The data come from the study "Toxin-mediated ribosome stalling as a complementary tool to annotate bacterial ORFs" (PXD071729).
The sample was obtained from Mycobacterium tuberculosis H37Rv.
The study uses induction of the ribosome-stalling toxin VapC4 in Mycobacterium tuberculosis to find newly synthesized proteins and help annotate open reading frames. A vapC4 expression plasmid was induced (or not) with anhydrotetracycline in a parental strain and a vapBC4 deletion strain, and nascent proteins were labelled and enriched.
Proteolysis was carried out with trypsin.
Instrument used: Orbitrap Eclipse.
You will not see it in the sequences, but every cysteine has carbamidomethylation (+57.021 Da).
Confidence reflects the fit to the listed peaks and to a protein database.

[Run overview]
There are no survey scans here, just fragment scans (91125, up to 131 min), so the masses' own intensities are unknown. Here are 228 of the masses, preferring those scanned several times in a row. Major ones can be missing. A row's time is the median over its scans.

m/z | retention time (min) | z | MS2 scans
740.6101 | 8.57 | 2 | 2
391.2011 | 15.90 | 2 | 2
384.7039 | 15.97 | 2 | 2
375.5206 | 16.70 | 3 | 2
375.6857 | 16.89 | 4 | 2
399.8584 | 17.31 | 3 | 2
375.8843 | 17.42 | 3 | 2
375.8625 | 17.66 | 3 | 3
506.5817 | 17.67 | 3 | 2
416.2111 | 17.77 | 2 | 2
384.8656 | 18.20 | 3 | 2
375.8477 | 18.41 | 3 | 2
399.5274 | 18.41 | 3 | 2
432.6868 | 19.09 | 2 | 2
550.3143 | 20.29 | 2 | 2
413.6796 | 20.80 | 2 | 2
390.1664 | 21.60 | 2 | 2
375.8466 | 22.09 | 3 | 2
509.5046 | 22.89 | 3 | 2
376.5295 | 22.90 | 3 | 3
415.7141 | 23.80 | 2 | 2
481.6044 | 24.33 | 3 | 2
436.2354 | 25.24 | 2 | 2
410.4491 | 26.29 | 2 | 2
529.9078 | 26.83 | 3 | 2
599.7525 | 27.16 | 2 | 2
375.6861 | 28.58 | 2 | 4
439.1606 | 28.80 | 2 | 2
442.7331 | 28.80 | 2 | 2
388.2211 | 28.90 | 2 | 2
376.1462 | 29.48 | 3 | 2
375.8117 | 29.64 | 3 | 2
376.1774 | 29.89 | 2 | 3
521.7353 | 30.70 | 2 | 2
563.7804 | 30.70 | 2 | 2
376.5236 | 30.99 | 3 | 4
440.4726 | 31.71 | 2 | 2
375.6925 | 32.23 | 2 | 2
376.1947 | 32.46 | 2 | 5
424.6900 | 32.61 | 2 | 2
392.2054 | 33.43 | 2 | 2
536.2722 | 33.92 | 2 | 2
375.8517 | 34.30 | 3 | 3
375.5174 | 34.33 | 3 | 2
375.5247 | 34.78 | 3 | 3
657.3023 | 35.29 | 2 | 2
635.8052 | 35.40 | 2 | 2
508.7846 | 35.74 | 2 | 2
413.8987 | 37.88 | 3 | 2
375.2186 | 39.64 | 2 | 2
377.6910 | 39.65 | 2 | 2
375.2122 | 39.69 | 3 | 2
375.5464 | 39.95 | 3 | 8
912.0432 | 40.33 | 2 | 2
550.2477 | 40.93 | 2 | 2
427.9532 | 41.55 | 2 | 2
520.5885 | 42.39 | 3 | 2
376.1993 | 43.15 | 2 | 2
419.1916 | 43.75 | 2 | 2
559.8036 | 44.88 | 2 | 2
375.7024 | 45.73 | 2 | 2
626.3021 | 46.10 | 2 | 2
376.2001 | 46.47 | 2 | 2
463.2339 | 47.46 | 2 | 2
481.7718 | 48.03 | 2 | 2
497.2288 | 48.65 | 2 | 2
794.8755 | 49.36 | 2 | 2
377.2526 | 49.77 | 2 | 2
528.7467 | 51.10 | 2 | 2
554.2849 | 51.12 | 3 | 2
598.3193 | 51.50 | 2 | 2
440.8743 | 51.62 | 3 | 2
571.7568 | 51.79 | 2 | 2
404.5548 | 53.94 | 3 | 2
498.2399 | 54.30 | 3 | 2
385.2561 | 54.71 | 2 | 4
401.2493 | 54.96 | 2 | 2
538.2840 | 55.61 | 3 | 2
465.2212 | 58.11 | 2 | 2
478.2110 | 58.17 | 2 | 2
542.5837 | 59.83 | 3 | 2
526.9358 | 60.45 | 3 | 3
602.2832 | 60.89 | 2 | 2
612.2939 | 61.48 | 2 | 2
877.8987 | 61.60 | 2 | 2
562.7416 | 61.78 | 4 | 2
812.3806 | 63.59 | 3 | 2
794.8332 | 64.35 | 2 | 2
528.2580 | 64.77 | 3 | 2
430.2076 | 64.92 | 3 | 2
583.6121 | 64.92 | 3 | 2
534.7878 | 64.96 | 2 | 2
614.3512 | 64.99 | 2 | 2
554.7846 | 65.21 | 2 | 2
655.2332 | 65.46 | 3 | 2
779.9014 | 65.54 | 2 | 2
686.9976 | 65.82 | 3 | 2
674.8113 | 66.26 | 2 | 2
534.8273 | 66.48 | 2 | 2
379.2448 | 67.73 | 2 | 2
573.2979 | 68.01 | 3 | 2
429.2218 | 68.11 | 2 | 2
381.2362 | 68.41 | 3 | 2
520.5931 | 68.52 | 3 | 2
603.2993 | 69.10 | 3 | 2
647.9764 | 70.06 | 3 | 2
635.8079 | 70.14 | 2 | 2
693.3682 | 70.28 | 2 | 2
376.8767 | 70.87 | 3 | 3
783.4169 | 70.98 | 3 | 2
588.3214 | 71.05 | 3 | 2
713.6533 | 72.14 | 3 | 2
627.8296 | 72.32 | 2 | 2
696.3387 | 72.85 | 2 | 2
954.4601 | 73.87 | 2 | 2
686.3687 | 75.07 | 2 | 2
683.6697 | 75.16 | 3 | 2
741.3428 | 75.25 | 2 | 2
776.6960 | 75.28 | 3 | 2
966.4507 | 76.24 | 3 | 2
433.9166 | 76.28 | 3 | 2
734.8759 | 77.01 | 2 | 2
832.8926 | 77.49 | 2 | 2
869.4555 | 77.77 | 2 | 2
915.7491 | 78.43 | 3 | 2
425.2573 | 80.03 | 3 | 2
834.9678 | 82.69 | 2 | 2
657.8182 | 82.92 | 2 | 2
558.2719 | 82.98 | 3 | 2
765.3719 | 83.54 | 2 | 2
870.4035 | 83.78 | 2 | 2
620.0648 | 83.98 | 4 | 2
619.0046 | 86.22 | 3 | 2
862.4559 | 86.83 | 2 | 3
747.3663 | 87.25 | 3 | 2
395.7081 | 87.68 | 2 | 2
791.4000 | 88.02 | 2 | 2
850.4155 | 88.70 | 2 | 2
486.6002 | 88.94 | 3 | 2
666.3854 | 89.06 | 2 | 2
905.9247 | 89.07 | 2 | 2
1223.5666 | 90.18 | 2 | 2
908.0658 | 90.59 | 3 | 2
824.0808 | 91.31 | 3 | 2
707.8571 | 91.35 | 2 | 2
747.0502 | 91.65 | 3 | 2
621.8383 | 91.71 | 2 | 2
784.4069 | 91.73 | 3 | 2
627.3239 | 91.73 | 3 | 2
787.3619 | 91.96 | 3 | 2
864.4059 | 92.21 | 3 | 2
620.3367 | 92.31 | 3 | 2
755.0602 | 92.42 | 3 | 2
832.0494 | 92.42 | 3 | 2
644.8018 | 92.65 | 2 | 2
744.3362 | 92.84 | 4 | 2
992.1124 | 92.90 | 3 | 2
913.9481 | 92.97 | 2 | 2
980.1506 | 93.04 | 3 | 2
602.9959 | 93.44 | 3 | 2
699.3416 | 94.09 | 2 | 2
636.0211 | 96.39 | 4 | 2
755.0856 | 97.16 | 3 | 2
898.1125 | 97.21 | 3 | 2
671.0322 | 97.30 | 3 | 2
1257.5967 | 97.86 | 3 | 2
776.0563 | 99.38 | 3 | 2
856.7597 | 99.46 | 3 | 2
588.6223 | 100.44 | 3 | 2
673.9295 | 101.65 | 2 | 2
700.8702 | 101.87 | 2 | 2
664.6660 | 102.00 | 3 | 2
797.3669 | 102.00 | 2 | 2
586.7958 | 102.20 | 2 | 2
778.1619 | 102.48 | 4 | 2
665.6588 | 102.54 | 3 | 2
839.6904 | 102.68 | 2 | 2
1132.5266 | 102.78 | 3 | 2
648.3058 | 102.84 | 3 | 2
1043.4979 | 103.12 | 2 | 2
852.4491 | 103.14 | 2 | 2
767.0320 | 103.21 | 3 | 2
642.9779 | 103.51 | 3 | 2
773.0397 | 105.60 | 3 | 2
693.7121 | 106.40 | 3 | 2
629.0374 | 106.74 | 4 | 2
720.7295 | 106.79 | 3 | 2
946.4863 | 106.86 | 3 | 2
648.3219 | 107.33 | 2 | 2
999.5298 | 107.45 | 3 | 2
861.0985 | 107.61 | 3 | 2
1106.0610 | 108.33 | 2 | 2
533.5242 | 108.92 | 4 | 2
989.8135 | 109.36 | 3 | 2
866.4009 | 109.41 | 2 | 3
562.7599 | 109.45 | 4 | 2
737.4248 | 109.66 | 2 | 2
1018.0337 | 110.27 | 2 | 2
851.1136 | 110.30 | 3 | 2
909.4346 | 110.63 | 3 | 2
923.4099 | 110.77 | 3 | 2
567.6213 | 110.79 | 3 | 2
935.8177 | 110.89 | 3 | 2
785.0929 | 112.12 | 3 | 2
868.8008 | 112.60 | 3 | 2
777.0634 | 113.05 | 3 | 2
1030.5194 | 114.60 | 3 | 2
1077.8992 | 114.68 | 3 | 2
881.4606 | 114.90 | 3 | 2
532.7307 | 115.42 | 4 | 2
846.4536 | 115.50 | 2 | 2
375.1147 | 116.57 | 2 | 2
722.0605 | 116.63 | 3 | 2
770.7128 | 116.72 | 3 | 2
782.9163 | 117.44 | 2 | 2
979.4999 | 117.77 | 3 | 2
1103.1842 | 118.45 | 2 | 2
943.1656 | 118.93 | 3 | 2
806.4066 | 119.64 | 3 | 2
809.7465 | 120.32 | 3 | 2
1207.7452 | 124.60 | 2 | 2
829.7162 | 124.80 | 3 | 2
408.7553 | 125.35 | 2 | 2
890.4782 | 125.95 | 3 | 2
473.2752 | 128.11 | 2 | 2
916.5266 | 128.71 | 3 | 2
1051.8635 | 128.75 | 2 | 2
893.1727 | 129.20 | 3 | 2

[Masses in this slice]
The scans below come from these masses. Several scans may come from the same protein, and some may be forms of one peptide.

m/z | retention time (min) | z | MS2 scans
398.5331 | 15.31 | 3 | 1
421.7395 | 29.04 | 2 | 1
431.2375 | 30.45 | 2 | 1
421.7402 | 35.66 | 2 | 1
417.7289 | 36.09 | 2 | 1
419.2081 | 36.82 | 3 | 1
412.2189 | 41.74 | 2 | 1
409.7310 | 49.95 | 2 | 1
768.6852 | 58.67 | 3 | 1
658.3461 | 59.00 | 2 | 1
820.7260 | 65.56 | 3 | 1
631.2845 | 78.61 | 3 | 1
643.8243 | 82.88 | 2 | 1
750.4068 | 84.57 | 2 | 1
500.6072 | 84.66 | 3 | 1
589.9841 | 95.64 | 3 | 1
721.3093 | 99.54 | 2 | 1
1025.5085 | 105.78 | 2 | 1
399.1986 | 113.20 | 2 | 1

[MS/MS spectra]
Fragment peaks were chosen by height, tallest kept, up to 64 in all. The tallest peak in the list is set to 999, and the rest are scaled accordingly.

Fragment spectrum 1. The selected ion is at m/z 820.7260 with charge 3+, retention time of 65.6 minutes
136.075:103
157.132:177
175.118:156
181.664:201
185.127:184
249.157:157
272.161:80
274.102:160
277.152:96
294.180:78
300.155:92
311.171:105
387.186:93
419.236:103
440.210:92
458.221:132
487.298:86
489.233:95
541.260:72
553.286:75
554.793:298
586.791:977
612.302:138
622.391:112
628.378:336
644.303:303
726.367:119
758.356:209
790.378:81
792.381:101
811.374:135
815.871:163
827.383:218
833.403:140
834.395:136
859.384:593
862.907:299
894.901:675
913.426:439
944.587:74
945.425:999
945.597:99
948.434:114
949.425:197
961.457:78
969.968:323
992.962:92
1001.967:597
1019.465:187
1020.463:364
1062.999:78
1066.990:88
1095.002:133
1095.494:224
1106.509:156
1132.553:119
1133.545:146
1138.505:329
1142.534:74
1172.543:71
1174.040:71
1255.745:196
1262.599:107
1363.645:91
What each peak is: 175.118 y1, 790.378 y7, 586.791 y10^2+, 644.303 y11^2+, 758.356 y13^2+, 815.871 y14^2+, 859.384 y15^2+, 894.901 y16^2+, 945.425 y17^2+, 1001.967 y18^2+, 1095.002 y20^2+, 1138.505 y21^2+, 1174.040 y22^2+, 185.127 b2, 272.161 b3, 458.221 b5, 1020.463 b20^2+, 387.186 y7-17^2+, 554.793 y10-64^2+, 612.302 y11-64^2+, 862.907 y16-64^2+, 913.426 y17-64^2+, 969.968 y18-64^2+, 992.962 y18-18^2+, 1062.999 y20-64^2+, 1106.509 y21-64^2+, 311.171 b4-18, 440.210 b5-18, 553.286 b6-18, 827.383 b16-17^2+, 157.132 a2, 274.102 internal-SGE, 300.155 internal-GEL
Ranked matches: {"LASGELTASDIDDPERPNASM[Oxidation]VR": "very strong, 99%"}
Likely co-fragmented peptide: LYTELADSQSNELR/2 at m/z 819.90, with 277.152 b2, 833.403 y7, 948.434 y8, 1019.465 y9, 1132.553 y10

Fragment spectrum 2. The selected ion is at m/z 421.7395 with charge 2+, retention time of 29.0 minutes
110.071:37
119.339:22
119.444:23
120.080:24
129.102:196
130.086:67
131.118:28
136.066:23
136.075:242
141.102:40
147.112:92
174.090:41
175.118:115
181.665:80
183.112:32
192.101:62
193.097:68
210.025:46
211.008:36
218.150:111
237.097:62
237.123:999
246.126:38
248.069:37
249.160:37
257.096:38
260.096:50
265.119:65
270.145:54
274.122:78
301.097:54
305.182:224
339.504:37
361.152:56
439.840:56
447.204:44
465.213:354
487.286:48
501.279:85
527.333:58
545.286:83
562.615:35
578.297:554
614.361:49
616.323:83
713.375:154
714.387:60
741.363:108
What each peak is: 175.118 y1, 545.286 y4, 616.323 y5, 713.375 y6
Ranked matches: {"KPAPSWR via the M+1 peak": "moderate, 80%"}

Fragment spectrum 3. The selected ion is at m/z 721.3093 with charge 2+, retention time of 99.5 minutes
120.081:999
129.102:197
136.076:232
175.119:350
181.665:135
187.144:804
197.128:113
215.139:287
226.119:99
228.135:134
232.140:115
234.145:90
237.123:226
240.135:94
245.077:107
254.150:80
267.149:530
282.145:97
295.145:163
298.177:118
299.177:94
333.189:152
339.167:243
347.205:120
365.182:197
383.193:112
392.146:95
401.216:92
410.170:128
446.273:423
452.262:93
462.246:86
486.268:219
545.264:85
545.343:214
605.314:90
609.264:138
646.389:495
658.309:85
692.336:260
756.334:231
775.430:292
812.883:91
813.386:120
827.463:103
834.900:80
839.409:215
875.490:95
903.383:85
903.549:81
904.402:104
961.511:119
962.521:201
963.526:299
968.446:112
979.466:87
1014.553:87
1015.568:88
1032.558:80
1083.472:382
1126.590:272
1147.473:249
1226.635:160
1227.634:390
What each peak is: 175.119 y1, 347.205 y3, 609.264 y5, 756.334 y6, 1147.473 y9, 295.145 b2, 410.170 b3, 545.264 y5-64, 692.336 y6-64, 839.409 y7-64, 968.446 y8-64, 1083.472 y9-64, 267.149 a2, 392.146 internal-FDE, 120.081 immonium F
Ranked matches: {"FFDEFFM[Oxidation]DATR": "very strong, 99%"}

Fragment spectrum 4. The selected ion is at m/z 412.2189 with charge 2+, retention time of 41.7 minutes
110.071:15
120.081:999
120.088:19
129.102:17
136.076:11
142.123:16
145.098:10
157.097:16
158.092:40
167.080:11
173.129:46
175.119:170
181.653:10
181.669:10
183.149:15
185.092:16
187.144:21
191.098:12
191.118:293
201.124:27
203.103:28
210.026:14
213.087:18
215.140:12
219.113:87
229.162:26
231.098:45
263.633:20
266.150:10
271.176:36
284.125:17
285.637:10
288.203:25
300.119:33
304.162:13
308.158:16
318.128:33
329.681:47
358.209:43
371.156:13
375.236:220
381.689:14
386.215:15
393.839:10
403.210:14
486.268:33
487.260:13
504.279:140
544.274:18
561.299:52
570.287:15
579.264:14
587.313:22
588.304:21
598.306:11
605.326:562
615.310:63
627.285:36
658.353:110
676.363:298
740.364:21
What each peak is: 175.119 y1, 288.203 y2, 375.236 y3, 504.279 y4, 605.326 y5, 676.363 y6, 219.113 b2, 158.092 y1-17, 271.176 y2-17, 358.209 y3-17, 486.268 y4-18, 587.313 y5-18, 588.304 y5-17, 658.353 y6-18, 329.681 y6-18^2+, 191.118 a2, 403.210 prec-18^2+, 173.129 internal-SI-28, 201.124 internal-SI, 203.103 internal-TE-28, 213.087 internal-TE-18, 231.098 internal-TE, 300.119 internal-TES-18, 318.128 internal-TES, 120.081 immonium F
Ranked matches: {"FATESIR": "very strong, 99%"}

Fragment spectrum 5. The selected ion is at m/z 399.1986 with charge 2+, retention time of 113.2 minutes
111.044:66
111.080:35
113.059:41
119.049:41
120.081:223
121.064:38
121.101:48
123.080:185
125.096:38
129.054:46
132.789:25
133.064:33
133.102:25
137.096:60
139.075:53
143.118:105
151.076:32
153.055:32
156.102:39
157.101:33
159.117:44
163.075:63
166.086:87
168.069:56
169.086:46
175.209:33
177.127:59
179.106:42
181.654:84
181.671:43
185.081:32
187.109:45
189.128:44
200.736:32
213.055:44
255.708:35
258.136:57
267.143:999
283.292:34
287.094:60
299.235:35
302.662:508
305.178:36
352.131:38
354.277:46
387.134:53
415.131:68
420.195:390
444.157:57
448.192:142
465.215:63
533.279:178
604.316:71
What each peak is: none
Ranked matches: no reliable match

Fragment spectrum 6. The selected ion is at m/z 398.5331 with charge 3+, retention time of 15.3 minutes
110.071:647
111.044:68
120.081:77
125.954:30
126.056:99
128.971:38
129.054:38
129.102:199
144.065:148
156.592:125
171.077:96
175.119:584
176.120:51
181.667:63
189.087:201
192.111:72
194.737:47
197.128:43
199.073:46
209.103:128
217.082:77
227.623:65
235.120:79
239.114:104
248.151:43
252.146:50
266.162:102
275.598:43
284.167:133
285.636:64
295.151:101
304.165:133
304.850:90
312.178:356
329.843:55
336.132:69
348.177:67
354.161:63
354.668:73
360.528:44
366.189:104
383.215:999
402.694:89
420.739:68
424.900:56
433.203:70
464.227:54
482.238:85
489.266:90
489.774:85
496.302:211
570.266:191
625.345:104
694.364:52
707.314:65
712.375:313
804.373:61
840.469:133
What each peak is: 175.119 y1, 304.165 y2, 433.203 y3, 570.266 y4, 285.636 y4^2+, 707.314 y5, 354.161 y5^2+, 804.373 y6, 402.694 y6^2+, 110.071 immonium H, 120.081 immonium F
Ranked matches: {"NFKPHHEER": "very strong, 99%"}
Likely co-fragmented peptide: DTHKSEIAHR/3 at m/z 398.54, with 217.082 b2, 312.178 y2, 383.215 y3, 482.238 b4, 496.302 y4, 625.345 y5, 712.375 y6, 840.469 y7

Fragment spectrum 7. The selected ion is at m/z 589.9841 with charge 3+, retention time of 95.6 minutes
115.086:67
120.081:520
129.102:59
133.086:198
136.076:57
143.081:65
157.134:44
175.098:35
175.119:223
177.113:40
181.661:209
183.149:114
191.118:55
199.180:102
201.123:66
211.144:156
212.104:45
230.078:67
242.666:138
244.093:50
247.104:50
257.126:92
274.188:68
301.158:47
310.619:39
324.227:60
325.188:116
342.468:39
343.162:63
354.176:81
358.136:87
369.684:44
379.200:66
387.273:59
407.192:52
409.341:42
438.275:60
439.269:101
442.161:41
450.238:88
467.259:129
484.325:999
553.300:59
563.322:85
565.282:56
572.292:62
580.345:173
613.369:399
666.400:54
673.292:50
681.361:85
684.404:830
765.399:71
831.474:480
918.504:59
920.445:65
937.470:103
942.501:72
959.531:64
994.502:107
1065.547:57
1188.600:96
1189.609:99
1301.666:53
What each peak is: 175.119 y1, 274.188 y2, 387.273 y3, 484.325 y4, 242.666 y4^2+, 613.369 y5, 684.404 y6, 831.474 y7, 959.531 y8, 1188.600 y10, 1301.666 y11, 143.081 b2, 257.126 b3, 354.176 b4, 467.259 b5, 580.345 b6, 937.470 b9, 666.400 y6-18, 942.501 y8-17, 450.238 b5-17, 563.322 b6-17, 920.445 b9-17, 115.086 a2, 439.269 a5, 183.149 internal-PL-28, 211.144 internal-PL, 212.104 internal-NP, 230.078 internal-ND, 244.093 internal-DQ, 324.227 internal-PLI, 325.188 internal-NPL, 343.162 internal-IND, 358.136 internal-NDQ, 553.300 internal-PLIND, 681.361 internal-PLINDQ, 120.081 immonium F, 1189.609 y10 isotope
Ranked matches: {"AANPLINDQFAEPLVR": "very strong, 99%"}

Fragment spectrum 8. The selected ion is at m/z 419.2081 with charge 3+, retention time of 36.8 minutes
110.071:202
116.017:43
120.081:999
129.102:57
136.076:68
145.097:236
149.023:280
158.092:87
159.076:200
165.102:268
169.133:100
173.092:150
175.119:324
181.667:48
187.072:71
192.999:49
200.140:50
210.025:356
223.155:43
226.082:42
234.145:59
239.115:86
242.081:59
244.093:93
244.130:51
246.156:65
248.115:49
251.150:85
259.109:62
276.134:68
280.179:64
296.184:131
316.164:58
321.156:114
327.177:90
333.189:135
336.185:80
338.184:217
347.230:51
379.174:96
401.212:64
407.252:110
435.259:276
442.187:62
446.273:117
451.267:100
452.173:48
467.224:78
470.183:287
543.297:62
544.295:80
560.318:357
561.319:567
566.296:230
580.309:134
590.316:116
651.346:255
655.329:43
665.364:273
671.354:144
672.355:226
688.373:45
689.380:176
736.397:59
What each peak is: 234.145 y2, 347.230 y3, 590.316 y5, 689.380 y6, 239.115 b2, 470.183 b4, 129.102 y1-18, 672.355 y6-17, 452.173 b4-18, 442.187 a4, 110.071 immonium H
Ranked matches: {"HTACPVNELSK": "strong, 90%"}
Likely co-fragmented peptide: FQNLSAR/2 at m/z 418.22, with 175.119 y1, 246.156 y2, 276.134 b2, 333.189 y3, 446.273 y4, 560.318 y5, 688.373 y6

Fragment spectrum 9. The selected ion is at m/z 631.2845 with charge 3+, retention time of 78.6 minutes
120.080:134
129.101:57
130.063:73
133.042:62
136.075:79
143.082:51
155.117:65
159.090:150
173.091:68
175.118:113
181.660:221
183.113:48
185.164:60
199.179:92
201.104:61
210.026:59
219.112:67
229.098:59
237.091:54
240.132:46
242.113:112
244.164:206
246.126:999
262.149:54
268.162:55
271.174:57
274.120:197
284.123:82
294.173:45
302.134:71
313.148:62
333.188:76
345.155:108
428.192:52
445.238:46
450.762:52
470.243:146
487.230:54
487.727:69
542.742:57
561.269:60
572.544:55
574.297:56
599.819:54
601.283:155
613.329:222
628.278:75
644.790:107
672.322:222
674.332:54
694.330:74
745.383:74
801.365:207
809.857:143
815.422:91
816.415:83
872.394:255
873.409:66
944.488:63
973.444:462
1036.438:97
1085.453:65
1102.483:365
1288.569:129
What each peak is: 175.118 y1, 262.149 y2, 333.188 y3, 470.243 y4, 601.283 y5, 672.322 y6, 801.365 y7, 872.394 y8, 973.444 y9, 487.230 y9^2+, 1102.483 y10, 1288.569 y11, 644.790 y11^2+, 809.857 y15^2+, 274.120 b2, 345.155 b3, 1085.453 y10-17, 542.742 y10-18^2+, 428.192 b4-18, 133.042 a1, 246.126 a2, 173.091 internal-AT, 284.123 internal-ETA-18, 302.134 internal-ETA, 159.090 immonium W
Ranked matches: {"CIATSAWETAEAMHASR": "very strong, 99%"}

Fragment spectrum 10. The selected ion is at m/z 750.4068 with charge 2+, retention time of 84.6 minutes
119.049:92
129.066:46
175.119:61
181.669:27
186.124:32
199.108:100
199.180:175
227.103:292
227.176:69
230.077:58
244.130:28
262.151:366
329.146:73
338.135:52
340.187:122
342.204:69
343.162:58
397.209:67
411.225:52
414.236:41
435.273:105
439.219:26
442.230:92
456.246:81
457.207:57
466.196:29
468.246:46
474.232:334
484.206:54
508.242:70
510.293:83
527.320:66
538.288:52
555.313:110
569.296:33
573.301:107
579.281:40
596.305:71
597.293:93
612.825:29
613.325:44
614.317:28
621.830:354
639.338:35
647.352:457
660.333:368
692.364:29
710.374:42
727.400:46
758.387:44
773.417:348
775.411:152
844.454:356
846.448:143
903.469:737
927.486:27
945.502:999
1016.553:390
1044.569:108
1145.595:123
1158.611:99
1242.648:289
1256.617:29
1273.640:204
What each peak is: 175.119 y1, 262.151 y2, 474.232 y4, 573.301 y5, 660.333 y6, 773.417 y7, 844.454 y8, 945.502 y9, 1044.569 y10, 1158.611 y11, 1273.640 y12, 227.176 b2, 342.204 b3, 456.246 b4, 555.313 b5, 727.400 b7, 457.207 y4-17, 927.486 y9-18, 1256.617 y12-17, 439.219 b4-17, 538.288 b5-17, 639.338 b6-17, 710.374 b7-17, 199.180 a2, 527.320 a5, 230.077 internal-DN, 329.146 internal-DNV, 343.162 internal-LDN, 442.230 internal-LDNV
Ranked matches: {"LLDNVTALSVPDSR": "very strong, 99%"}
Likely co-fragmented peptide: GAEPELGAQPDFLR/2 at m/z 750.38, with 129.066 b2, 435.273 y3, 484.206 b5, 597.293 b6, 647.352 y5, 775.411 y6, 846.448 y7, 903.469 y8, 1016.553 y9, 1145.595 y10, 1242.648 y11

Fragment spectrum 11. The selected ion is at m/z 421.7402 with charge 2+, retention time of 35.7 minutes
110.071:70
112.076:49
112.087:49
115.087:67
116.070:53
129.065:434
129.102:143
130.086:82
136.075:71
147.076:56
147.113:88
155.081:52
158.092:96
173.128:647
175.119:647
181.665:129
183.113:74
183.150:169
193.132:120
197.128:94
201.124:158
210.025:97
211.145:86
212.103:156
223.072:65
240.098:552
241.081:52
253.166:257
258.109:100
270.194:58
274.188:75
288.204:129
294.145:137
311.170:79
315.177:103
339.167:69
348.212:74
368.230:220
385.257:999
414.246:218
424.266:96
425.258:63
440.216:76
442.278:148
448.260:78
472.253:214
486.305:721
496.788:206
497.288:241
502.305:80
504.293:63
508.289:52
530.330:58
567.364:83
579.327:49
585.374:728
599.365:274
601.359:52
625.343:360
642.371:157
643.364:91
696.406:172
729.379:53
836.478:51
What each peak is: 175.119 y1, 288.204 y2, 385.257 y3, 486.305 y4, 585.374 y5, 258.109 b2, 158.092 y1-17, 270.194 y2-18, 368.230 y3-17, 567.364 y5-18, 696.406 y6-17, 348.212 y6-18^2+, 240.098 b2-18, 241.081 b2-17, 339.167 b3-18, 440.216 b4-18, 173.128 internal-VT-28, 183.113 internal-VT-18, 183.150 internal-PI-28, 201.124 internal-VT, 211.145 internal-PI, 112.087 immonium R-17
Ranked matches: {"EQVTPIR": "very strong, 99%"}

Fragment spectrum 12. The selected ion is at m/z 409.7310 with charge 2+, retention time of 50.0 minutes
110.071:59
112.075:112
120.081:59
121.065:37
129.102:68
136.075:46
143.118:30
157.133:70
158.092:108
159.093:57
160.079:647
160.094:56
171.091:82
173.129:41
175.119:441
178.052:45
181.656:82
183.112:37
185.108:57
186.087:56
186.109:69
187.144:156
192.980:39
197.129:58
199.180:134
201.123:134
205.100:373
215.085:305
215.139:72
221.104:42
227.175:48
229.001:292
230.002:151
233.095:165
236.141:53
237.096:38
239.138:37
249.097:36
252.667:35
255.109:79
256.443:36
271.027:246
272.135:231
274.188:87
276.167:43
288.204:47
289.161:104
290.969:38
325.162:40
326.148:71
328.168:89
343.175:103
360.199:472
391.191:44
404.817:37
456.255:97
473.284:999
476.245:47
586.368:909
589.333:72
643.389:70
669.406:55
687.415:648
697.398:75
What each peak is: 175.119 y1, 289.161 y2, 360.199 y3, 473.284 y4, 586.368 y5, 687.415 y6, 233.095 b2, 158.092 y1-17, 272.135 y2-17, 343.175 y3-17, 456.255 y4-17, 669.406 y6-18, 215.085 b2-18, 328.168 b3-18, 205.100 a2, 186.087 internal-AN, 187.144 internal-TI-28, 197.129 internal-TI-18, 199.180 internal-IL-28, 215.139 internal-TI, 227.175 internal-IL
Ranked matches: {"MTILANR": "very strong, 99%"}

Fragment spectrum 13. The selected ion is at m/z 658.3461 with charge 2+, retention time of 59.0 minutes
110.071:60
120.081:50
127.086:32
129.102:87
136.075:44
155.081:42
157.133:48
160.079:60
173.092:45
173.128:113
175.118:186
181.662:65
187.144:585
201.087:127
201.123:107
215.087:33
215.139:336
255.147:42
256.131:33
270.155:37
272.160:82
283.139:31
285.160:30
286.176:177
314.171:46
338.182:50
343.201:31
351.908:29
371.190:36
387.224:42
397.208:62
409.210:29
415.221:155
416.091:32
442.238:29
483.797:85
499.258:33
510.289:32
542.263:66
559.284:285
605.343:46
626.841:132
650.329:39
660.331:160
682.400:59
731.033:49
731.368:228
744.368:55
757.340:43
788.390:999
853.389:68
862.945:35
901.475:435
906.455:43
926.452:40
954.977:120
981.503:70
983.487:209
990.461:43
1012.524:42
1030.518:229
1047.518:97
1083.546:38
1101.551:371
What each peak is: 175.118 y1, 559.284 y5, 660.331 y6, 731.368 y7, 788.390 y8, 901.475 y9, 1030.518 y10, 1101.551 y11, 215.139 b2, 286.176 b3, 415.221 b4, 442.238 y9-18^2+, 1083.546 y11-18, 397.208 b4-18, 510.289 b5-18, 187.144 a2, 387.224 a4, 155.081 internal-AT-18, 173.092 internal-AT, 201.087 internal-AE, 314.171 internal-LAE, 371.190 internal-AELG
Ranked matches: {"TLAELGATPTADR": "very strong, 99%"}

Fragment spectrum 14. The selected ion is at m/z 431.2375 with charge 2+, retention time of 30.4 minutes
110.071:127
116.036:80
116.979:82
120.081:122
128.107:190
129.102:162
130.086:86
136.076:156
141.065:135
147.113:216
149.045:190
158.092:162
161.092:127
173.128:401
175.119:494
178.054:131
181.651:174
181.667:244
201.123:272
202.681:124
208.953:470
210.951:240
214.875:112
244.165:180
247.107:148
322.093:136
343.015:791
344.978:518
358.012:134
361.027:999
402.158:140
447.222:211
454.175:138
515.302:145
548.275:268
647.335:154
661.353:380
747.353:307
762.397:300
What each peak is: 147.113 y1, 447.222 y4, 548.275 y5, 661.353 y6, 762.397 y7, 201.123 b2, 129.102 y1-18, 130.086 y1-17, 173.128 a2
Ranked matches: {"VTLTNADK": "very strong, 99%"}

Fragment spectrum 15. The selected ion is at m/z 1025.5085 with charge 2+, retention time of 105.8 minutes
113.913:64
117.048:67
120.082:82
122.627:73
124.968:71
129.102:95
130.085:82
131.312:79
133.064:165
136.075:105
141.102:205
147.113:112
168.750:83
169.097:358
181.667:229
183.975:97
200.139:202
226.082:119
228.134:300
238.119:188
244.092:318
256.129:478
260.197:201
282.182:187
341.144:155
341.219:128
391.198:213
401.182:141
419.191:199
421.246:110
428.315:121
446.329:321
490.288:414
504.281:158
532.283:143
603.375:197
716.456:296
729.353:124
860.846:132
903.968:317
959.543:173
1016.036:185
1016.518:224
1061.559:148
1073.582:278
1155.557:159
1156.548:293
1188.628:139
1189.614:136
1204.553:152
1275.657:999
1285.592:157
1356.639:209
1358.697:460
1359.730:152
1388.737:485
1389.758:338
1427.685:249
What each peak is: 147.113 y1, 260.197 y2, 490.288 y4, 603.375 y5, 716.456 y6, 959.543 y8, 1188.628 y10, 1275.657 y11, 1388.737 y12, 903.968 y16^2+, 244.092 b2, 341.144 b3, 129.102 y1-18, 130.085 y1-17, 226.082 b2-18, 1016.518 prec-18^2+, 238.119 internal-PAS-18, 256.129 internal-PAS, 419.191 internal-PASY, 136.075 immonium Y
Ranked matches: {"NEPASYLSDNGWLLTEIK": "very strong, 99%"}

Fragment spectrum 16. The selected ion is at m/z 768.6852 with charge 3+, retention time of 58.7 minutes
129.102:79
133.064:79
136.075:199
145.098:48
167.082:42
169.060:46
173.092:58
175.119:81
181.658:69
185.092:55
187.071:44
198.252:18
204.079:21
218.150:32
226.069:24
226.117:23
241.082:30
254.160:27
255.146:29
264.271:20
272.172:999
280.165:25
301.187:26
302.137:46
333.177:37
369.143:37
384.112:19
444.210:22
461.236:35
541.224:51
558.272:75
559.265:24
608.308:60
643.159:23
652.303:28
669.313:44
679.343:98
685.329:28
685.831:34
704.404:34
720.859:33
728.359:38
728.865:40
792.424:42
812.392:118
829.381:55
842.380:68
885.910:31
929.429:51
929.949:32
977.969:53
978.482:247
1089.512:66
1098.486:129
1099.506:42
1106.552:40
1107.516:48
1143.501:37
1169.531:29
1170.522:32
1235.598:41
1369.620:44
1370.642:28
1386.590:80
What each peak is: 175.119 y1, 272.172 y2, 812.392 y8, 685.329 y13^2+, 720.859 y14^2+, 829.381 y16^2+, 885.910 y17^2+, 929.429 y18^2+, 977.969 y19^2+, 187.071 b2, 254.160 y2-18, 255.146 y2-17, 169.060 b2-18, 145.098 internal-TA-28, 167.082 internal-PS-18, 173.092 internal-TA, 185.092 internal-PS, 301.187 internal-TAK, 461.236 internal-YPSI, 541.224 internal-PAEGAD, 558.272 internal-PCTAK, 136.075 immonium Y, 685.831 y13^2+ isotope
Ranked matches: {"EGYPSIGCAPCTAKPAEGADPR": "strong, 90%"}

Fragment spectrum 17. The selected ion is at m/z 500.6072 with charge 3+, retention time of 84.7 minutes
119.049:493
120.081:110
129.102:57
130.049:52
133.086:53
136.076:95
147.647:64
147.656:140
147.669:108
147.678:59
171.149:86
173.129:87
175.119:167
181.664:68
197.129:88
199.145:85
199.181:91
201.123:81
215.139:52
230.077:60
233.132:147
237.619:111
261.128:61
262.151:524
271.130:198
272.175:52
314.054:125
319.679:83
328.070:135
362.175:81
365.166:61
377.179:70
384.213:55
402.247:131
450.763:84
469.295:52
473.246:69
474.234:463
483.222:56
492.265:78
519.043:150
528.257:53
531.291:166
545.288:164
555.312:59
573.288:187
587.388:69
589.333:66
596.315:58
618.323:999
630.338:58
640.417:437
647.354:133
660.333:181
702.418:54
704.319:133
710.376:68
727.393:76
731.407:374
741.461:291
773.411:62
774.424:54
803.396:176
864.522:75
Same neutral mass as scan 10, at another charge and at about the same time. Shared peaks include scan 10's b5, b7, y1, y2, y4, y5, y6 and y7.
What each peak is: 175.119 y1, 262.151 y2, 377.179 y3, 474.234 y4, 237.619 y4^2+, 573.288 y5, 660.333 y6, 773.411 y7, 473.246 y9^2+, 555.312 b5, 727.393 b7, 710.376 b7-17, 199.181 a2
Ranked matches: {"LLDNVTALSVPDSR": "very strong, 99%"}

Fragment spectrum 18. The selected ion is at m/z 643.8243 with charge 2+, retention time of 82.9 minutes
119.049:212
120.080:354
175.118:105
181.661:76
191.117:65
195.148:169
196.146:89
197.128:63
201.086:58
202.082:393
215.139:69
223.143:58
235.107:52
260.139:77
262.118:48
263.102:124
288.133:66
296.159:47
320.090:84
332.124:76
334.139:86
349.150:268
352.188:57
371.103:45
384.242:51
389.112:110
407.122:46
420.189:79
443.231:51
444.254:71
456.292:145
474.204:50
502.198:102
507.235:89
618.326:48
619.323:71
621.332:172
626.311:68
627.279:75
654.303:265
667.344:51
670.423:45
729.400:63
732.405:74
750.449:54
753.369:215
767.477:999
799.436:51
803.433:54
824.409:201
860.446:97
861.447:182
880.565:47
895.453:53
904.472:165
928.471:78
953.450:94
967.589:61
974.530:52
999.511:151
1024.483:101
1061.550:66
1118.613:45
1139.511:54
What each peak is: 175.118 y1, 456.292 y4, 799.436 y7, 928.471 y8, 999.511 y9, 288.133 b2, 260.139 a2
Ranked matches: {"TWAELDDPALR": "strong, 90%"}
Likely co-fragmented peptide: FDAEAVFTACR/2 at m/z 643.80, with 263.102 b2, 334.139 b3, 507.235 y4, 654.303 y5, 753.369 y6, 824.409 y7, 953.450 y8, 1024.483 y9, 1139.511 y10

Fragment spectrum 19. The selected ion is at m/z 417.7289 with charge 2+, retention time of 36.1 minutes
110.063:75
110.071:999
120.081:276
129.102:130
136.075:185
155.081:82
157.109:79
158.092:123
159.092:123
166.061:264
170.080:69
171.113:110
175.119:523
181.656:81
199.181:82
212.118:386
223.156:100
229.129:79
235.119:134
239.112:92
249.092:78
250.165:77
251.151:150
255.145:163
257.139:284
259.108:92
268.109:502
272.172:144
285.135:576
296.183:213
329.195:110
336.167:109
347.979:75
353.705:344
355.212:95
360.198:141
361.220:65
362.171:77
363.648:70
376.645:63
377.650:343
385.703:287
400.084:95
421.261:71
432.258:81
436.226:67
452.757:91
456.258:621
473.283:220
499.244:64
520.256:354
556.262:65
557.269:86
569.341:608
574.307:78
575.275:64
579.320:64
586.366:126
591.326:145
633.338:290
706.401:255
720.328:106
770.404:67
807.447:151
Relative to scan 12, the neutral mass is about 16.00 Da heavier. Shared peaks include that scan's y1, y3, y4 and y5. Moved by the same mass: that scan's b2 to 249.092.
What each peak is: 175.119 y1, 360.198 y3, 473.283 y4, 586.366 y5, 249.092 b2, 362.171 b3, 157.109 y1-18, 158.092 y1-17, 456.258 y4-17, 569.341 y5-17
Ranked matches: {"M[Oxidation]TILANR": "moderate, 70%", "M[Oxidation]TLQAVR": "very weak, 15%", "M[Oxidation]TLQGIR": "very weak, 10%"}
Different peptides fit this precursor.

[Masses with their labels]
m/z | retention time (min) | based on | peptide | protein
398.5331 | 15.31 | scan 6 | NFKPHHEER | Rv0726c
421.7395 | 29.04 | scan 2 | KPAPSWR via the M+1 peak (uncertain) | Rv0726c, if the peptide is right
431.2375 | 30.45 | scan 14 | VTLTNADK | ligD
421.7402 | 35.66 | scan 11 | EQVTPIR | Rv2557
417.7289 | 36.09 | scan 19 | M[Oxidation]TILANR (uncertain) | Rv0726c, if the peptide is right
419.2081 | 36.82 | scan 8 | HTACPVNELSK | Rv0726c
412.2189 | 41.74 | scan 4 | FATESIR | Rv0726c
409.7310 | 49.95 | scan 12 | MTILANR | Rv0726c
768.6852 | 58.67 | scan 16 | EGYPSIGCAPCTAKPAEGADPR | cysH
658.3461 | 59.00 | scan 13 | TLAELGATPTADR | Rv0726c
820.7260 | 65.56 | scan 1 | LASGELTASDIDDPERPNASM[Oxidation]VR | Rv0726c
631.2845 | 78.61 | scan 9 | CIATSAWETAEAMHASR | Rv2557
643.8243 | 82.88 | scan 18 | TWAELDDPALR | ligD
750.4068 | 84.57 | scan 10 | LLDNVTALSVPDSR | Rv0726c
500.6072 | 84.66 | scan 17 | LLDNVTALSVPDSR | Rv0726c
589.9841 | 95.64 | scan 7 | AANPLINDQFAEPLVR | Rv0726c
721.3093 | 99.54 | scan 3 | FFDEFFM[Oxidation]DATR | Rv0726c
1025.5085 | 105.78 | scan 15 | NEPASYLSDNGWLLTEIK | Rv0726c
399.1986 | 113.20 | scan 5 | no label | -

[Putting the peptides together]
- Scans 1, 3, 4, 6, 7, 8, 10, 12, 13, 15 and 17: 10 peptides of Putative S-adenosyl-L-methionine-dependent methyltransferase Rv0726c (Rv0726c, P9WFI7). These scans cover residues 37-52, 62-84, 95-105, 148-160, 205-234, 239-245, 265-282 and 331-341 of its 367 residues. Scans 2 and 19 may belong here too.
- Scans 9 and 11: 2 peptides of Uncharacterized protein Rv2557 (Rv2557, P9WLA5). These scans cover residues 68-91 of its 224 residues.
- Scans 14 and 18: 2 peptides of Multifunctional non-homologous end joining DNA repair protein LigD (ligD, P9WNV3). These scans cover residues 9-16 and 256-266 of its 759 residues.